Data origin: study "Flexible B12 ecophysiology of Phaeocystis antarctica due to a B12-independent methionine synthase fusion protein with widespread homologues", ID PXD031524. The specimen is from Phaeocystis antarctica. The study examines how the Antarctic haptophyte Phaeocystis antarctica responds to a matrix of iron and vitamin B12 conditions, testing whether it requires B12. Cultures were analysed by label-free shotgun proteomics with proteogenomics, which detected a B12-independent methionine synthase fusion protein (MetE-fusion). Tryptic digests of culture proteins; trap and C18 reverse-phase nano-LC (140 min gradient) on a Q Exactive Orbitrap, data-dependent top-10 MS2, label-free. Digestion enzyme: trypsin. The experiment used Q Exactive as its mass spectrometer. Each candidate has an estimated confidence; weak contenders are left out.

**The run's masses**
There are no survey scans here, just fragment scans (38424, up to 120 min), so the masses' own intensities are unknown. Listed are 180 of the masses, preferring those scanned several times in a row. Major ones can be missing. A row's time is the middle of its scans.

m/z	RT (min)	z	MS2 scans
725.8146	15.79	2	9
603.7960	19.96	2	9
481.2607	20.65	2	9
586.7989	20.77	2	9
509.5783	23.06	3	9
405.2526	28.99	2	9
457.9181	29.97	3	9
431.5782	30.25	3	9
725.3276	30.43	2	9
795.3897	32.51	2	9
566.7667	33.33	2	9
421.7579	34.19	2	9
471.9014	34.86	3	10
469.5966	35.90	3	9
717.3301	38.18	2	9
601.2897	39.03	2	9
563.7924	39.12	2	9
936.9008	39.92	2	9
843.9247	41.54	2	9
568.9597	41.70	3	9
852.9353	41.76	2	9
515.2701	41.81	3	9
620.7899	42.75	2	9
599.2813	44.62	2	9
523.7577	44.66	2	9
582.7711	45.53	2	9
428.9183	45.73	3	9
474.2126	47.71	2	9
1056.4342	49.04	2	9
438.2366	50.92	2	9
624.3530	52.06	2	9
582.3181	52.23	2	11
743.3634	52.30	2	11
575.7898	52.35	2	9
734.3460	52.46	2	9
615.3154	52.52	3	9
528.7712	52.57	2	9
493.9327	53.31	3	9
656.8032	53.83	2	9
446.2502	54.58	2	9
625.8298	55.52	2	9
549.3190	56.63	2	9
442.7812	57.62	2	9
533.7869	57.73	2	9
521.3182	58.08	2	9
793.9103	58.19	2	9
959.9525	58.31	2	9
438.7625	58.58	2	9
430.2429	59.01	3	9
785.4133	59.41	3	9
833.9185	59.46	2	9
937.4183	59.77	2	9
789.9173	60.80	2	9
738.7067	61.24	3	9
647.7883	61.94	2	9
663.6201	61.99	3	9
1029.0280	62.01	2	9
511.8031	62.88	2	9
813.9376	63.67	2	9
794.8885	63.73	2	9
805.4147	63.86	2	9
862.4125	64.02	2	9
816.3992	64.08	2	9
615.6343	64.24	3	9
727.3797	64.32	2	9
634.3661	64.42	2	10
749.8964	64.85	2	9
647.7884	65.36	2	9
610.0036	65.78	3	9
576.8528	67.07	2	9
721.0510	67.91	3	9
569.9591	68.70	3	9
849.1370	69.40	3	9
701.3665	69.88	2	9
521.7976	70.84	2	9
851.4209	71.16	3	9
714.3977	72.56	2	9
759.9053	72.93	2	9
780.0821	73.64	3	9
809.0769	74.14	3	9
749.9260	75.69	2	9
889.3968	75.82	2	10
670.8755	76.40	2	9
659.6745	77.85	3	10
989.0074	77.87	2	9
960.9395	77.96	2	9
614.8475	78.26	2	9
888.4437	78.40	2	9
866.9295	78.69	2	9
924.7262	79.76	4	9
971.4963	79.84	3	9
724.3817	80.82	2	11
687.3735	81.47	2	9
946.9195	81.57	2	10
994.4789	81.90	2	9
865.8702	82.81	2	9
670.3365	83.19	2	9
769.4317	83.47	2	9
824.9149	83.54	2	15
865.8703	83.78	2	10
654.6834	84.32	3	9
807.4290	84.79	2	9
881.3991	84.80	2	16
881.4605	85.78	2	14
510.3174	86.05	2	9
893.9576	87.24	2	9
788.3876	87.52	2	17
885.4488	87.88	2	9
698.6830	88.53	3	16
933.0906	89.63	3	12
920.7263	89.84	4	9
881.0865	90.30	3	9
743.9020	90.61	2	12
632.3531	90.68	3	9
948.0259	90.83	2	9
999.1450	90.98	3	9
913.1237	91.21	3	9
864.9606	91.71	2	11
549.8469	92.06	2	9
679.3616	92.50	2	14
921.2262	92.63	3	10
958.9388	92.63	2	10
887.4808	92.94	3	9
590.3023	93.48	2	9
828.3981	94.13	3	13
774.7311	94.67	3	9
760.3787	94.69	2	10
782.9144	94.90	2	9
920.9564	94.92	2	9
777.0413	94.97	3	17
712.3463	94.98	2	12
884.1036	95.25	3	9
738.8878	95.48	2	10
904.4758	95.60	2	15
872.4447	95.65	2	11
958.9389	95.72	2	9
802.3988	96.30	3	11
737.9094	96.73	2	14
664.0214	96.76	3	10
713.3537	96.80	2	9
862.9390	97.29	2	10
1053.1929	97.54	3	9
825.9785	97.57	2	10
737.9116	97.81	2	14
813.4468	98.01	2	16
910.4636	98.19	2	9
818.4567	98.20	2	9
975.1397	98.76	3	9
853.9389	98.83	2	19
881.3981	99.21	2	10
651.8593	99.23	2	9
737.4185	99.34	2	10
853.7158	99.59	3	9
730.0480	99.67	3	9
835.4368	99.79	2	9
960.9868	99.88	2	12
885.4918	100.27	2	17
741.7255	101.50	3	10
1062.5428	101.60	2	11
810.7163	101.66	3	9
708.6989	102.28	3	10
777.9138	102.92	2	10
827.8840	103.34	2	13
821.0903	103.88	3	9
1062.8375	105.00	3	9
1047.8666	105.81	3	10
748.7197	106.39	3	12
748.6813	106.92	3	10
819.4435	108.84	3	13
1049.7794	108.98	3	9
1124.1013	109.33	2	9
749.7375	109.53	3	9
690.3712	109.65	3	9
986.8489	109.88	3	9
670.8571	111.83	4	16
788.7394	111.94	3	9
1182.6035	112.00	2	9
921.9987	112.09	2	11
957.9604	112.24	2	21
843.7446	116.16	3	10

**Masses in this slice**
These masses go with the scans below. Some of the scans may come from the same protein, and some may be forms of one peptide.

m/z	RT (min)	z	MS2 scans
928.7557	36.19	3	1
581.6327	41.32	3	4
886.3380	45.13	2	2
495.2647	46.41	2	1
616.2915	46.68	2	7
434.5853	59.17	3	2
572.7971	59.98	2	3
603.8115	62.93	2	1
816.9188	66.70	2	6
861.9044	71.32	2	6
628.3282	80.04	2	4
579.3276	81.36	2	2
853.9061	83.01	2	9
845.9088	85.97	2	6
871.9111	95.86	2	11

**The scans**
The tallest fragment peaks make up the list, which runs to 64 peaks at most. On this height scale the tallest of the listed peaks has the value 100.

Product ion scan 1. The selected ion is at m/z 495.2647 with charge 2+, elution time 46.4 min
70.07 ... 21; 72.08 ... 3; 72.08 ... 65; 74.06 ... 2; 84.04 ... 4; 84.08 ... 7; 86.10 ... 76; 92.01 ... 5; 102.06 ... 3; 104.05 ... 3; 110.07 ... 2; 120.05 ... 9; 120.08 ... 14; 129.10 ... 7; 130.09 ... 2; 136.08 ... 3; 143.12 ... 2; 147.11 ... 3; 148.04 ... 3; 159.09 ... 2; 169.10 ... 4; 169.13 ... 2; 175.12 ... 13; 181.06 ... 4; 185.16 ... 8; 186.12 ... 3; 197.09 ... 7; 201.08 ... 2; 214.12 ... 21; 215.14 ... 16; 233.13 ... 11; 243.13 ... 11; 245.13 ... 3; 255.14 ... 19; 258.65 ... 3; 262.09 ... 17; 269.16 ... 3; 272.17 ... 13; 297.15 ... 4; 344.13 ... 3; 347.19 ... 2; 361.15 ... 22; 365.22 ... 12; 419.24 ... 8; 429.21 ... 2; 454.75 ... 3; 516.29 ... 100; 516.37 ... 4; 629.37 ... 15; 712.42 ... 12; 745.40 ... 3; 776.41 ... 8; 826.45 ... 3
Peptide matches:
1. VNM[+15.9949]IPFPR - confident
Peaks accounted for: 70.07 = P immonium, 72.08 = V immonium, 86.10 = L/I immonium, 104.05 = M immonium, 120.08 = F immonium, 175.12 = y1, 186.12 = a2, 197.09 = b2-NH3, 214.12 = b2, 245.13 = PF internal, 255.14 = y2-NH3, 258.65 = y4 2+, 262.09 = NM[+15.9949] internal, 272.17 = y2, 297.15 = b3-CH4SO, 344.13 = b3-NH3, 361.15 = b3, 419.24 = y3, 516.29 = y4, 629.37 = y5, 712.42 = y6-CH4SO, 776.41 = y6, 826.45 = y7-CH4SO

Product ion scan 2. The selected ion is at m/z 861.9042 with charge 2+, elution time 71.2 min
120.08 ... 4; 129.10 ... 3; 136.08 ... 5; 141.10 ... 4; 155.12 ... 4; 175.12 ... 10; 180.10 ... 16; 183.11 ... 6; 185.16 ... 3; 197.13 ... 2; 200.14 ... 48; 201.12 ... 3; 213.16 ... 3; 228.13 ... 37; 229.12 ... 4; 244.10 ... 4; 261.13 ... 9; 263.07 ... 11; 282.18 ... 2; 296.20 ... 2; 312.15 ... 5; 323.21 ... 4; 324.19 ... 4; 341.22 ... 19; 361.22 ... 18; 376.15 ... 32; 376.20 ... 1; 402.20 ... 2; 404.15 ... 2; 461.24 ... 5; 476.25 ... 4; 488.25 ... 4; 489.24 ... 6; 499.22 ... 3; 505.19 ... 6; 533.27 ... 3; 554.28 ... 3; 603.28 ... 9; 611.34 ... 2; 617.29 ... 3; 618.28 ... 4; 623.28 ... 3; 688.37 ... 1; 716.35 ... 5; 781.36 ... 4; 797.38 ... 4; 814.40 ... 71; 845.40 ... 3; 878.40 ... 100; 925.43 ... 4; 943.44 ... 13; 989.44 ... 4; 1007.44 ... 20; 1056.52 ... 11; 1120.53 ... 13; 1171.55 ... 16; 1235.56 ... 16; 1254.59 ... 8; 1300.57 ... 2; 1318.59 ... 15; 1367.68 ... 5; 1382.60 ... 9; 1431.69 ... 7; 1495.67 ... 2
Peptide matches:
1. NILM[+15.9949]DLEPGTM[+15.9949]DSVR - confident
Peaks accounted for: 175.12 = y1, 200.14 = a2, 201.12 = DL-CO internal, 228.13 = b2, 229.12 = DL internal, 261.13 = LM[+15.9949] internal, 263.07 = M[+15.9949]D internal, 323.21 = b3-H2O, 324.19 = b3-NH3, 341.22 = b3, 361.22 = y3, 376.15 = LM[+15.9949]D internal, 476.25 = y4, 488.25 = b4, 489.24 = ILM[+15.9949]D internal, 505.19 = M[+15.9949]DLE internal, 603.28 = b5, 618.28 = y11 2+, 623.28 = y5, 814.40 = y8-CH4SO, 845.40 = b7, 878.40 = y8, 925.43 = b8-NH3, 943.44 = y9-CH4SO, 989.44 = y9-H2O, 1007.44 = y9, 1056.52 = y10-CH4SO, 1120.53 = y10, 1171.55 = y11-CH4SO, 1235.56 = y11, 1318.59 = y12-CH4SO, 1382.60 = y12, 1495.67 = y13

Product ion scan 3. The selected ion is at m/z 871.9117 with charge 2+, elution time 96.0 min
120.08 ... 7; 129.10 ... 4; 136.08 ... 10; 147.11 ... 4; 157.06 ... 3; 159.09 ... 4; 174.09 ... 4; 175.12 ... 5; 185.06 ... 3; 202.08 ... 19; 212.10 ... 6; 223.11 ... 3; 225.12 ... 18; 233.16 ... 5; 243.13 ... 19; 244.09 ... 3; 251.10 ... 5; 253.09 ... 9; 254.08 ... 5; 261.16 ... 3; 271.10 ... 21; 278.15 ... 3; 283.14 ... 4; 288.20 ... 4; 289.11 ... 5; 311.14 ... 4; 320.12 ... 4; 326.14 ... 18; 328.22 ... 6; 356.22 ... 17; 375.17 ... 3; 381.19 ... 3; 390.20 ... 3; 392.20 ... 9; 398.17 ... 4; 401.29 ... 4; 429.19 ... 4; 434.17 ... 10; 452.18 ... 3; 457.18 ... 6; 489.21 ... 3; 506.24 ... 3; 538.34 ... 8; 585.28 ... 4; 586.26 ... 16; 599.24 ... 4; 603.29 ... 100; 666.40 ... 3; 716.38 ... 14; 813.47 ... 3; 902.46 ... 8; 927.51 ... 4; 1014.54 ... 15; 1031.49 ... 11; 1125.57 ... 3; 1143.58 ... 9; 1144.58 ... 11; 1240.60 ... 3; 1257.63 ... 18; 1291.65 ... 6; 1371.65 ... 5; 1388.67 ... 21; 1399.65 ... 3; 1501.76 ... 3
Peptide matches:
1. NSSYFIEWIPNNMK - confident
Peaks accounted for: 120.08 = F immonium, 129.10 = y1-H2O, 136.08 = Y immonium, 147.11 = y1, 159.09 = W immonium, 174.09 = a2, 185.06 = b2-NH3, 202.08 = b2, 212.10 = PN internal, 223.11 = SY-CO internal, 225.12 = IE-H2O internal, 233.16 = FI-CO internal, 243.13 = IE internal, 251.10 = SY internal, 261.16 = FI internal, 271.10 = b3-H2O, 278.15 = y2, 283.14 = YF-CO internal, 289.11 = b3, 311.14 = YF internal, 326.14 = PNN internal, 375.17 = y3-NH3, 390.20 = FIE internal, 392.20 = y3, 398.17 = SYF internal, 434.17 = b4-H2O, 452.18 = b4, 457.18 = PNNM internal, 489.21 = y4-NH3, 506.24 = y4, 586.26 = y5-NH3, 599.24 = b5, 603.29 = y5, 716.38 = y6, 902.46 = y7, 1031.49 = y8, 1144.58 = y9, 1291.65 = y10

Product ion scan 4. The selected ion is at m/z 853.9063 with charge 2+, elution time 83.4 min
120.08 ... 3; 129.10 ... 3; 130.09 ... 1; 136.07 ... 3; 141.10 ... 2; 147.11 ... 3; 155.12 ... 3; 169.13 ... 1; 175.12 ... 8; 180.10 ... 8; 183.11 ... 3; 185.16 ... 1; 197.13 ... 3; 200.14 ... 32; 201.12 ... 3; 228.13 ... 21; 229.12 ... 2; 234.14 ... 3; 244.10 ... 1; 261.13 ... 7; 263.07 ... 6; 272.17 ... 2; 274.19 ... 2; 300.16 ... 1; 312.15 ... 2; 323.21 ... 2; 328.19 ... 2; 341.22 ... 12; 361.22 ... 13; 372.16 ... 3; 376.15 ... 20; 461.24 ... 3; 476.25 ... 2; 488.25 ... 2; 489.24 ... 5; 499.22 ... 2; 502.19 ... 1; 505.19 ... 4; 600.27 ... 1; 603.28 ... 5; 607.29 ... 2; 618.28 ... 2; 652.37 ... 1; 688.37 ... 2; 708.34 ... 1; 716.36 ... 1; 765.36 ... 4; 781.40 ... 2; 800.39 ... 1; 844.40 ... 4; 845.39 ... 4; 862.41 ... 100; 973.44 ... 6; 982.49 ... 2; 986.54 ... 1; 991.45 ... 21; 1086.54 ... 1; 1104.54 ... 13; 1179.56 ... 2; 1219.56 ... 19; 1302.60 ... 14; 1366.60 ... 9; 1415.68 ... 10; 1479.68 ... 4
Against scan 2, this peptide measures about 16.00 Da lighter. The peaks in common include scan 2's b2, b3, b4, b5, y1, y3 and y4. Shifted by that mass: scan 2's y5 to 607.29, y8 to 862.41, y9 to 991.45, y10 to 1104.54, y11 to 1219.56.
Peptide matches:
1. NILM[+15.9949]DLEPGTMDSVR - confident
Peaks accounted for: 175.12 = y1, 200.14 = a2, 201.12 = DL-CO internal, 228.13 = b2, 229.12 = DL internal, 261.13 = LM[+15.9949] internal, 263.07 = M[+15.9949]D internal, 274.19 = y2, 323.21 = b3-H2O, 341.22 = b3, 361.22 = y3, 376.15 = LM[+15.9949]D internal, 476.25 = y4, 488.25 = b4, 489.24 = ILM[+15.9949]D internal, 502.19 = PGTMD internal, 505.19 = M[+15.9949]DLE internal, 603.28 = b5, 607.29 = y5, 688.37 = a6, 716.36 = b6, 765.36 = y7, 781.40 = b7-CH4SO, 844.40 = y8-H2O, 862.41 = y8, 973.44 = y9-H2O, 991.45 = y9, 1104.54 = y10, 1219.56 = y11, 1302.60 = y12-CH4SO, 1366.60 = y12, 1415.68 = y13-CH4SO, 1479.68 = y13

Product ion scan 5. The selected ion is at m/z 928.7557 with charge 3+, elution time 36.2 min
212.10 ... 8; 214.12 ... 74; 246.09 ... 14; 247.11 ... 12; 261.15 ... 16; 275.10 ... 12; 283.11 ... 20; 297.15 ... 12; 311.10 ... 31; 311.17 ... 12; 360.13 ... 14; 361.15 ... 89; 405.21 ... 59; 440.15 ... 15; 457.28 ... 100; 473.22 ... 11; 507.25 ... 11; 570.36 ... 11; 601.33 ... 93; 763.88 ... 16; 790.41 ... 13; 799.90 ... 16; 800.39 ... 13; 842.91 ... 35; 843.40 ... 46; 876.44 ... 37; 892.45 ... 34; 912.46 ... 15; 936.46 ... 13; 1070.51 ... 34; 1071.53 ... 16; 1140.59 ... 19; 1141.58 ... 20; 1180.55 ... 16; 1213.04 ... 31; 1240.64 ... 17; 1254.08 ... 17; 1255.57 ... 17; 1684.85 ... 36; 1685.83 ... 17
Peptide matches:
1. NVM[+15.9949]YEM[+15.9949]NSVSAGTQGLGHSSTPVGSNK - fairly confident
Peaks accounted for: 214.12 = b2, 261.15 = y2, 283.11 = M[+15.9949]Y-CO internal, 297.15 = b3-CH4SO, 311.10 = M[+15.9949]Y internal, 361.15 = b3, 405.21 = y4, 440.15 = M[+15.9949]YE internal, 507.25 = y10 2+, 601.33 = y6, 763.88 = y16 2+, 842.91 = y18 2+, 843.40 = y18 2+ 13C, 876.44 = y9, 892.45 = y19 2+, 1070.51 = y11, 1240.64 = y13, 1684.85 = y18

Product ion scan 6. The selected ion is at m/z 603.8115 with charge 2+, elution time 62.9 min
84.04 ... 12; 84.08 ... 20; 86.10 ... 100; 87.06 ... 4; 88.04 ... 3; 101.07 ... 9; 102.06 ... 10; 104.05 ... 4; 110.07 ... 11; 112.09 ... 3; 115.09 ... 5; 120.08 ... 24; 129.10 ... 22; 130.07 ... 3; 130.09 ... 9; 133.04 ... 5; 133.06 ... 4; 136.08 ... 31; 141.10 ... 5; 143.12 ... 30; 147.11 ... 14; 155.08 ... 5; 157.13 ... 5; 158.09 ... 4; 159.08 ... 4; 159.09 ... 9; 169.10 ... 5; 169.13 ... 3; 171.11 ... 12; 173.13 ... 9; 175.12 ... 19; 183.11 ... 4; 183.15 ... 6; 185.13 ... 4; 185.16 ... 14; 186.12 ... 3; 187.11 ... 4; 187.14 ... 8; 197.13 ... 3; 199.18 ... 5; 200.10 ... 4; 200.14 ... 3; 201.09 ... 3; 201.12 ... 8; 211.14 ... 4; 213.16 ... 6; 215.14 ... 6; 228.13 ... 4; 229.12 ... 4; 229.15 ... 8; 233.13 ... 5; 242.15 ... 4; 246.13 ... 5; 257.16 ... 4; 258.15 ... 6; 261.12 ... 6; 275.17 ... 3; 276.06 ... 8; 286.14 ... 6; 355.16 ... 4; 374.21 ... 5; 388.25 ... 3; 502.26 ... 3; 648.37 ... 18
Peptide matches:
1. GLDC[+57.0215]IPYLQK - confident
Peaks accounted for: 84.04 = Q-NH3 immonium, 84.08 = K-NH3 immonium, 86.10 = L/I immonium, 88.04 = D immonium, 101.07 = Q immonium, 129.10 = y1-H2O, 130.09 = y1-NH3, 133.04 = C(cam) immonium, 136.08 = Y immonium, 143.12 = a2, 147.11 = y1, 171.11 = b2, 257.16 = y2-H2O, 258.15 = a3, 275.17 = y2, 286.14 = b3, 374.21 = IPY internal, 388.25 = y3, 502.26 = PYLQ internal, 648.37 = y5

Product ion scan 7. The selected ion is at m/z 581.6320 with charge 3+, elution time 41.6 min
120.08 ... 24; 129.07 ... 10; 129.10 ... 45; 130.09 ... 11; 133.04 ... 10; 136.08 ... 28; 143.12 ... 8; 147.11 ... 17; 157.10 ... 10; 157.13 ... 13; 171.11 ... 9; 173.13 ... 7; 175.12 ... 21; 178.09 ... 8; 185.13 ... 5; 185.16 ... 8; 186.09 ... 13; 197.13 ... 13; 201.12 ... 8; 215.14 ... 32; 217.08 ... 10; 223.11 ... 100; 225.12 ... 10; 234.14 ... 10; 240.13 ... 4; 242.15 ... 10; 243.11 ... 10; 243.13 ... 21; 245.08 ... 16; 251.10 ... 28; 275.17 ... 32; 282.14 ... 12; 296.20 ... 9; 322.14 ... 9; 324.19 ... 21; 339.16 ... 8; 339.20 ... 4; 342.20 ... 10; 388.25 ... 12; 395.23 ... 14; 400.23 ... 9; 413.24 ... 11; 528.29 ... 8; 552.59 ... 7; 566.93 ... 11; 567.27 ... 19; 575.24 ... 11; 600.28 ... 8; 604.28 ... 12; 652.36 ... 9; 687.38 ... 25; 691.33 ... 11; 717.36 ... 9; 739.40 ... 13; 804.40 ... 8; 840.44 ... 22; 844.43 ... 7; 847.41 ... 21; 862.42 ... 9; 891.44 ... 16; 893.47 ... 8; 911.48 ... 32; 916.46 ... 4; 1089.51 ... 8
Peptide matches:
1. ELVAIQGGQC[+57.0215]GNQIGAK - confident
Peaks accounted for: 129.10 = y1-H2O, 130.09 = y1-NH3, 133.04 = C(cam) immonium, 147.11 = y1, 201.12 = y2-NH3, 215.14 = a2, 225.12 = b2-H2O, 242.15 = IGA internal, 243.11 = QGG internal, 243.13 = b2, 275.17 = y3, 324.19 = b3-H2O, 342.20 = b3, 388.25 = y4, 395.23 = b4-H2O, 413.24 = b4, 687.38 = y7, 847.41 = y8, 1089.51 = y11

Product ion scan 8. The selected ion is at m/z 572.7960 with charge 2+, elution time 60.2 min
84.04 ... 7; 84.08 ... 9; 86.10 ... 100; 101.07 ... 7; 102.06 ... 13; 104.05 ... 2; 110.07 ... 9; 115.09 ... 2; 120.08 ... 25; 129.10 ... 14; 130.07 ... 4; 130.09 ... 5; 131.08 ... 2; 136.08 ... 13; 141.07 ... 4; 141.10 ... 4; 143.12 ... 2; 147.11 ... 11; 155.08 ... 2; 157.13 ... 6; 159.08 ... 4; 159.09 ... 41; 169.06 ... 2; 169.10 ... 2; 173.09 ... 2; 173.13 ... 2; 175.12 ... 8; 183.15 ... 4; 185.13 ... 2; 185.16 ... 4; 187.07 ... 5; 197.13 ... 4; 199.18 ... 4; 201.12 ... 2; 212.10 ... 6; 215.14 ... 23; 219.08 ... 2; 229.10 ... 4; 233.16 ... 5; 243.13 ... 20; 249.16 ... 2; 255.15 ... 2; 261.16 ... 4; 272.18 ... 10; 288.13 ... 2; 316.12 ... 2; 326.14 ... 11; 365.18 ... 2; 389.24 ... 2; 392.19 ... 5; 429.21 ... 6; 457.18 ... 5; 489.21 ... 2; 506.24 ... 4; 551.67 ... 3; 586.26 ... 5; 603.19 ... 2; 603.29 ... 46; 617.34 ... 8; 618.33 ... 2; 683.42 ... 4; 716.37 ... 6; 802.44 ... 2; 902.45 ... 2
Against scan 3, the neutral mass is about 598.23 Da lighter. Shared peaks include scan 3's y1, y3, y4, y5, y6 and y7.
Peptide matches:
1. IEWIPNNMK - confident
Peaks accounted for: 84.04 = E-H2O immonium, 84.08 = K-NH3 immonium, 86.10 = L/I immonium, 102.06 = E immonium, 104.05 = M immonium, 129.10 = y1-H2O, 130.09 = y1-NH3, 147.11 = y1, 159.09 = W immonium, 212.10 = PN internal, 215.14 = a2, 243.13 = b2, 326.14 = PNN internal, 392.19 = y3, 429.21 = b3, 457.18 = PNNM internal, 489.21 = y4-NH3, 506.24 = y4, 586.26 = y5-NH3, 603.29 = y5, 716.37 = y6, 902.45 = y7

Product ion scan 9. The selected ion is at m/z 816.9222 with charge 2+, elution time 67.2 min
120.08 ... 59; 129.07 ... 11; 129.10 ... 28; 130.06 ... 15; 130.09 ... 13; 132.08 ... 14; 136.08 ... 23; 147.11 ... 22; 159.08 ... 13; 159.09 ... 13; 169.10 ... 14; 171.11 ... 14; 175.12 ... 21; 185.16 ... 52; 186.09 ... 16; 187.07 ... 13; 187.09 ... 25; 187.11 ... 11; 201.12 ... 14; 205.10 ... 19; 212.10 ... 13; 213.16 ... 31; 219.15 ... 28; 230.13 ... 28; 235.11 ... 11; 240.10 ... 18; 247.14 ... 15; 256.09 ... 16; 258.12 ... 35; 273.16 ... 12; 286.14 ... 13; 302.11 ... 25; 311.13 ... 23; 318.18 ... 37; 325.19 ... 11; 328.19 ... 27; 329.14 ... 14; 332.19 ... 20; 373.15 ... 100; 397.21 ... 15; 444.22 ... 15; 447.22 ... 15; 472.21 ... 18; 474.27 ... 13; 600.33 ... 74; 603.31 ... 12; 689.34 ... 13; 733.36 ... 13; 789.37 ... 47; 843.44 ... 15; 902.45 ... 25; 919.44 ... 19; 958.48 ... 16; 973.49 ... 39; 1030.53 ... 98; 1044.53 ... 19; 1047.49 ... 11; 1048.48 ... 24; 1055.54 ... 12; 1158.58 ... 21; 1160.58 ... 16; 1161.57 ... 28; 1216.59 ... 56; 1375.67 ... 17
Peptide matches:
1. FGLVGEPTVMAGTPTR - fairly confident
Peaks accounted for: 120.08 = F immonium, 175.12 = y1, 187.09 = b2-H2O, 205.10 = b2, 286.14 = VGE internal, 318.18 = b3, 474.27 = b5, 603.31 = b6, 733.36 = y7, 1030.53 = y10, 1216.59 = y12

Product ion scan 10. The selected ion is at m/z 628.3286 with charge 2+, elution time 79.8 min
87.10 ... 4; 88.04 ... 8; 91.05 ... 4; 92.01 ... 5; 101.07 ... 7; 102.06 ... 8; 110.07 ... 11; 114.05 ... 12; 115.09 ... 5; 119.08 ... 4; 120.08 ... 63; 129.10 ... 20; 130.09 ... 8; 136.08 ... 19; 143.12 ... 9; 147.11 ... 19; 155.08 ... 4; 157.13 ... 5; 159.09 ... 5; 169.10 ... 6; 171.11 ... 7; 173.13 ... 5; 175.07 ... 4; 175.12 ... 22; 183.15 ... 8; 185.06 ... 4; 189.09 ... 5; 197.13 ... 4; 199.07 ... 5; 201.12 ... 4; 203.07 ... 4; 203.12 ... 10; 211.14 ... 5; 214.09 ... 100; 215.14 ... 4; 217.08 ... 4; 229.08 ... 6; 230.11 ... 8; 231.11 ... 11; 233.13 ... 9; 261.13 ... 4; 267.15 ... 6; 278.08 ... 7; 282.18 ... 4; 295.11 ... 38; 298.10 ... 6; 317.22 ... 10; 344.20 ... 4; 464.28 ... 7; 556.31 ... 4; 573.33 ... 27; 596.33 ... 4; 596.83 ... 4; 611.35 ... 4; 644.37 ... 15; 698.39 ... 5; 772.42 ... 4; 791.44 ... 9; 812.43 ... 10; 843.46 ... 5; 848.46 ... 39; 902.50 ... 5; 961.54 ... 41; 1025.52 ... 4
Peptide matches:
1. FM[+15.9949]IGFAPLTSR - confident
Peaks accounted for: 120.08 = F immonium, 175.12 = y1, 231.11 = b2-CH4SO, 282.18 = APL internal, 295.11 = b2, 344.20 = b3-CH4SO, 556.31 = y5-NH3, 573.33 = y5, 596.33 = p-CH4SO 2+, 596.83 = p-CH4SO 2+ 13C, 644.37 = y6, 791.44 = y7, 848.46 = y8, 961.54 = y9

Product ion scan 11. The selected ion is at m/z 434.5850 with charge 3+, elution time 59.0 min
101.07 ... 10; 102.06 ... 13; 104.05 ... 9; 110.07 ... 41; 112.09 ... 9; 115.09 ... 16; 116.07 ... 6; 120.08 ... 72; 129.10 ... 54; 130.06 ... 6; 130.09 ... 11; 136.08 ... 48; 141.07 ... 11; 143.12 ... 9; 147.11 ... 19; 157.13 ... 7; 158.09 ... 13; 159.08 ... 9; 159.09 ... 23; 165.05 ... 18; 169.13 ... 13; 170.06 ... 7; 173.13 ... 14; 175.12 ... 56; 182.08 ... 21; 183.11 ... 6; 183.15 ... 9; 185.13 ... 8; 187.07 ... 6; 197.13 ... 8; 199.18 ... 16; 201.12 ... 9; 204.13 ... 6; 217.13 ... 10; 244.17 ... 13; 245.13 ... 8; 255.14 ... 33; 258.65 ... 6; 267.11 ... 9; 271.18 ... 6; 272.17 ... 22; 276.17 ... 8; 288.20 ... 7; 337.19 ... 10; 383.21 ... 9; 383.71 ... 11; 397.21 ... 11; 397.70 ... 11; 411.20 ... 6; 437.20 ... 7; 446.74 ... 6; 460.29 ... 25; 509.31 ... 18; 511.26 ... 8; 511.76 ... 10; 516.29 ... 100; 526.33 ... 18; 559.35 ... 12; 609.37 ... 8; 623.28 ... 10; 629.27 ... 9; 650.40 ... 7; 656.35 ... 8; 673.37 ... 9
Compared with scan 1, this peptide measures about 312.22 Da heavier. Recurring here: that scan's y1, y2, y4 and y4 2+. Moved by the same mass: scan 1's b2 to 526.33 (b5 here), b3 to 673.37 (b6 here).
Peptide matches:
1. KLAVNM[+15.9949]IPFPR - confident
Peaks accounted for: 104.05 = M immonium, 112.09 = R-NH3 immonium, 120.08 = F immonium, 158.09 = y1-NH3, 175.12 = y1, 255.14 = y2-NH3, 258.65 = y4 2+, 272.17 = y2, 337.19 = b6 2+, 509.31 = b5-NH3, 516.29 = y4, 526.33 = b5, 609.37 = b6-CH4SO, 656.35 = b6-NH3, 673.37 = b6

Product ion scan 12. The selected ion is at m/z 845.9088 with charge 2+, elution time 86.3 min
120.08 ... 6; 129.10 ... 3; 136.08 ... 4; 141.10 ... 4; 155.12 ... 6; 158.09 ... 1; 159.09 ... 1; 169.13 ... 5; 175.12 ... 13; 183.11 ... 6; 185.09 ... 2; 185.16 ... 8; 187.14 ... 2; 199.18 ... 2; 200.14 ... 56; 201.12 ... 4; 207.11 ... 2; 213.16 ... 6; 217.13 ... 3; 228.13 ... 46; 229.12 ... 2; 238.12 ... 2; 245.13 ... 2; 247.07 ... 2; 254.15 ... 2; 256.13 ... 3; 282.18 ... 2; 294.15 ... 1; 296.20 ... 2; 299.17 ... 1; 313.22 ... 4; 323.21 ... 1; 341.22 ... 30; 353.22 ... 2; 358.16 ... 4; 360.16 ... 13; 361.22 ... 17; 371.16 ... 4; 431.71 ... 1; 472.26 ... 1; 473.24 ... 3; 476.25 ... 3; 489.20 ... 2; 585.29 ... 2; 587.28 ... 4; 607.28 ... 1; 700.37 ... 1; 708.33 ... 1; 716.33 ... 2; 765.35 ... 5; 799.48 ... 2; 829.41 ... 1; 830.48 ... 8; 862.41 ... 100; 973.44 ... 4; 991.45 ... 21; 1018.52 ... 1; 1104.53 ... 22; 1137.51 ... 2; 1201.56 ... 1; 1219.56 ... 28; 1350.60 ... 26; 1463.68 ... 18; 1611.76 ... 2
Against scan 4, this peptide measures about 15.99 Da lighter. The peaks in common include scan 4's y3, y4, y5, y7, y8, y9, y10 and y11. Shifted by that mass: scan 4's b4 to 472.26, b5 to 587.28, b6 to 700.37, y12 to 1350.60, y13 to 1463.68.
Peptide matches:
1. NILMDLEPGTMDSVR - confident
Peaks accounted for: 158.09 = y1-NH3, 175.12 = y1, 200.14 = a2, 201.12 = DL-CO internal, 217.13 = LM-CO internal, 228.13 = b2, 229.12 = DL internal, 238.12 = PGT-H2O internal, 245.13 = LM internal, 247.07 = MD internal, 256.13 = PGT internal, 313.22 = a3, 323.21 = b3-H2O, 341.22 = b3, 358.16 = DLE internal, 360.16 = LMD internal, 361.22 = y3, 431.71 = y8 2+, 472.26 = b4, 473.24 = ILMD internal, 476.25 = y4, 489.20 = MDLE internal, 587.28 = b5, 607.28 = y5, 700.37 = b6, 708.33 = y6, 765.35 = y7, 829.41 = b7, 862.41 = y8, 973.44 = y9-H2O, 991.45 = y9, 1104.53 = y10, 1201.56 = y11-H2O, 1219.56 = y11, 1350.60 = y12, 1463.68 = y13

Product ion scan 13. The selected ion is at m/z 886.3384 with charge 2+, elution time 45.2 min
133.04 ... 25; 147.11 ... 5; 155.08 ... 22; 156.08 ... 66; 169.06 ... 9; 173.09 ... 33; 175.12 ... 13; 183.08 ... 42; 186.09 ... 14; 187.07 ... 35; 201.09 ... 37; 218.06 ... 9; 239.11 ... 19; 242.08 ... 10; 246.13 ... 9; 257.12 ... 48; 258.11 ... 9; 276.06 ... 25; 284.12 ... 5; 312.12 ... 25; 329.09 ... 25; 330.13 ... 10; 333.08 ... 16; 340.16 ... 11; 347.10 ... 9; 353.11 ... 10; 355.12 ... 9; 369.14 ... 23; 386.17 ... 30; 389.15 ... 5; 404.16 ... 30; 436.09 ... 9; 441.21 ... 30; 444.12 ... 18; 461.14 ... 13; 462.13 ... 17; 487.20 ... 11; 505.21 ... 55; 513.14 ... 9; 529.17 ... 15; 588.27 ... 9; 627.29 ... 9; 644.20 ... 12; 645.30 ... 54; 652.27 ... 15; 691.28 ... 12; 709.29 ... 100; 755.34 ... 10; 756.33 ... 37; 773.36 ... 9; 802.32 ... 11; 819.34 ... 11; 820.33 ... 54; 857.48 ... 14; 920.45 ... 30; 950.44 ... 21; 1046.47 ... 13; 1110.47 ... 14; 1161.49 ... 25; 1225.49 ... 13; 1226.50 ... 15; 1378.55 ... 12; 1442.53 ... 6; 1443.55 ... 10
Peptide matches:
1. EAEGC[+57.0215]DC[+57.0215]LQGFTM[+15.9949]TH - confident
Peaks accounted for: 133.04 = C(cam) immonium, 156.08 = y1, 169.06 = EG-H2O internal, 173.09 = a2, 183.08 = b2-H2O, 186.09 = QG internal, 187.07 = EG internal, 201.09 = b2, 218.06 = GC[+57.0215] internal, 239.11 = y2-H2O, 257.12 = y2, 258.11 = AEG internal, 276.06 = C[+57.0215]D internal, 312.12 = b3-H2O, 329.09 = EGC[+57.0215]-H2O internal, 330.13 = b3, 333.08 = GC[+57.0215]D internal, 340.16 = y3-CH4SO, 347.10 = EGC[+57.0215] internal, 369.14 = b4-H2O, 389.15 = DC[+57.0215]L internal, 404.16 = y3, 436.09 = C[+57.0215]DC[+57.0215] internal, 441.21 = y4-CH4SO, 462.13 = EGC[+57.0215]D internal, 487.20 = y4-H2O, 505.21 = y4, 529.17 = b5-H2O, 588.27 = y5-CH4SO, 644.20 = b6-H2O, 645.30 = y6-CH4SO, 652.27 = y5, 691.28 = y6-H2O, 709.29 = y6, 819.34 = y7-H2O, 820.33 = y7-NH3, 950.44 = y8, 1046.47 = y9-CH4SO, 1110.47 = y9, 1161.49 = y10-CH4SO, 1225.49 = y10, 1226.50 = y10 13C, 1378.55 = y12-CH4SO

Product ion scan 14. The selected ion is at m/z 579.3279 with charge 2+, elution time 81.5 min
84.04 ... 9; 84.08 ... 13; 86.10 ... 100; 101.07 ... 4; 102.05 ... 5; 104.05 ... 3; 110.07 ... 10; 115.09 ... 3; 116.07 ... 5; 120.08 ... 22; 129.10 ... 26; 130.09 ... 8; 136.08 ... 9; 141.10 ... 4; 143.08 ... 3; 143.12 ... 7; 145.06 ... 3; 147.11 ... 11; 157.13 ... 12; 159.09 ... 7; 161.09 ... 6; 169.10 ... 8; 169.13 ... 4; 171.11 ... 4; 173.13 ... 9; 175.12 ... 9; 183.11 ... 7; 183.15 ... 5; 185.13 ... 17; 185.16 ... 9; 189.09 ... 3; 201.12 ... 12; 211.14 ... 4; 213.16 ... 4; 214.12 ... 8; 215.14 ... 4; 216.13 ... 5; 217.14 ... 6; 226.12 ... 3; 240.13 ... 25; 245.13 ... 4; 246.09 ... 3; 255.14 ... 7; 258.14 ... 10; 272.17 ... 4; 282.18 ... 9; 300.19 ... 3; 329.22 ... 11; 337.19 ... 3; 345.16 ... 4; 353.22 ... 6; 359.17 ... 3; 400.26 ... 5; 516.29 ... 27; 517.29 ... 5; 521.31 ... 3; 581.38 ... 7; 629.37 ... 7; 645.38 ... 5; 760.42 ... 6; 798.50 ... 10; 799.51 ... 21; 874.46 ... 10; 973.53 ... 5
Relative to scan 11, this peptide measures about 144.09 Da lighter. The peaks in common include scan 11's y1, y2 and y4.
Peptide matches:
1. LAVNMIPFPR - confident
Peaks accounted for: 86.10 = L/I immonium, 104.05 = M immonium, 120.08 = F immonium, 157.13 = a2, 175.12 = y1, 185.13 = b2, 255.14 = y2-NH3, 272.17 = y2, 345.16 = VNM internal, 359.17 = NMI internal, 516.29 = y4, 629.37 = y5, 760.42 = y6, 874.46 = y7, 973.53 = y8

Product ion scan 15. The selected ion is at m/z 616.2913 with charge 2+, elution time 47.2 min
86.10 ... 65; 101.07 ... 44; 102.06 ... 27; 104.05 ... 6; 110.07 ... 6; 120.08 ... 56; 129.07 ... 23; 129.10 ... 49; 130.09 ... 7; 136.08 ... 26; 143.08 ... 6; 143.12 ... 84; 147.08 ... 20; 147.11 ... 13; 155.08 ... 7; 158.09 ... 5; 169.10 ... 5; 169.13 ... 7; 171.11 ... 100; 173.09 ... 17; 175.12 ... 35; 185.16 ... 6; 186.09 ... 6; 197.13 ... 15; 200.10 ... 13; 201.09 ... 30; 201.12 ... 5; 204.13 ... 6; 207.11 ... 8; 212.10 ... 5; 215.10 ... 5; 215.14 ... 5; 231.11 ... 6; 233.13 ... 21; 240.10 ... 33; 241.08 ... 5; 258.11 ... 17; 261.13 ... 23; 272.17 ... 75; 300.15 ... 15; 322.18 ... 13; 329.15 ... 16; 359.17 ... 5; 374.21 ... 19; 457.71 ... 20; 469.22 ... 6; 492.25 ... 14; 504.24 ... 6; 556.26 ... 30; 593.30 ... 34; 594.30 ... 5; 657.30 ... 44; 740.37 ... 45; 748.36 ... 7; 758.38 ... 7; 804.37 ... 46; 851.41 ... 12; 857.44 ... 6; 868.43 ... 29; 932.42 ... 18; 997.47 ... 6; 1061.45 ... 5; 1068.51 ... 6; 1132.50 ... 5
Peptide matches:
1. VAEQFTAM[+31.9898]FR - fairly confident
Peaks accounted for: 101.07 = Q immonium, 102.06 = E immonium, 104.05 = M immonium, 120.08 = F immonium, 143.12 = a2, 158.09 = y1-NH3, 171.11 = b2, 175.12 = y1, 300.15 = b3, 322.18 = y2, 329.15 = AEQ internal, 457.71 = y7-H2O 2+, 556.26 = y4, 657.30 = y5, 804.37 = y6, 932.42 = y7, 1061.45 = y8, 1132.50 = y9

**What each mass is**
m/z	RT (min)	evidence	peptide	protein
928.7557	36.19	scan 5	NVM[+15.9949]YEM[+15.9949]NSVSAGTQGLGHSSTPVGSNK	Uncharacterized protein (A0A7S0HEA5)
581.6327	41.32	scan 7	ELVAIQGGQC[+57.0215]GNQIGAK	Tubulin beta chain (A0A7S0E3J5)
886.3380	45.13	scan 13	EAEGC[+57.0215]DC[+57.0215]LQGFTM[+15.9949]TH	Tubulin beta chain (A0A7S0E3J5)
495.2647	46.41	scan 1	VNM[+15.9949]IPFPR	Tubulin beta chain (A0A7S0E3J5)
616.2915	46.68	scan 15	VAEQFTAM[+31.9898]FR	Tubulin beta chain (A0A7S0E3J5)
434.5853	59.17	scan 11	KLAVNM[+15.9949]IPFPR	Tubulin beta chain (A0A7S0E3J5)
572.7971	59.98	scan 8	IEWIPNNMK	Tubulin beta chain (A0A7S0E3J5)
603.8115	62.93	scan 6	GLDC[+57.0215]IPYLQK	Uncharacterized protein (A0A7S0HEA5)
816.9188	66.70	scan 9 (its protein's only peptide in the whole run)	FGLVGEPTVMAGTPTR	Gamma-glutamylcyclotransferase (A0A7S0DZU1) (rests on one peptide)
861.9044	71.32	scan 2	NILM[+15.9949]DLEPGTM[+15.9949]DSVR	Tubulin beta chain (A0A7S0E3J5)
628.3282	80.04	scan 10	FM[+15.9949]IGFAPLTSR	Tubulin beta chain (A0A7S0E3J5)
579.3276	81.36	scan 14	LAVNMIPFPR	Tubulin beta chain (A0A7S0E3J5)
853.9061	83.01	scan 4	NILM[+15.9949]DLEPGTMDSVR	Tubulin beta chain (A0A7S0E3J5)
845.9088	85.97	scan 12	NILMDLEPGTMDSVR	Tubulin beta chain (A0A7S0E3J5)
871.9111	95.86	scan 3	NSSYFIEWIPNNMK	Tubulin beta chain (A0A7S0E3J5)

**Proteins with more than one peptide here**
- Scans 1, 2, 3, 4, 7, 8, 10, 11, 12, 13, 14 and 15: 10 peptides of Tubulin beta chain (PANT1444_LOCUS3371, A0A7S0E3J5). These scans cover residues 3-19, 63-77, 123-137, 252-262, 266-276, 337-350 and 381-390 of its 444 residues.
- Scans 5 and 6: 2 peptides of Uncharacterized protein (PANT1444_LOCUS2734, A0A7S0HEA5). These scans cover residues 240-249 and 485-511 of its 680 residues.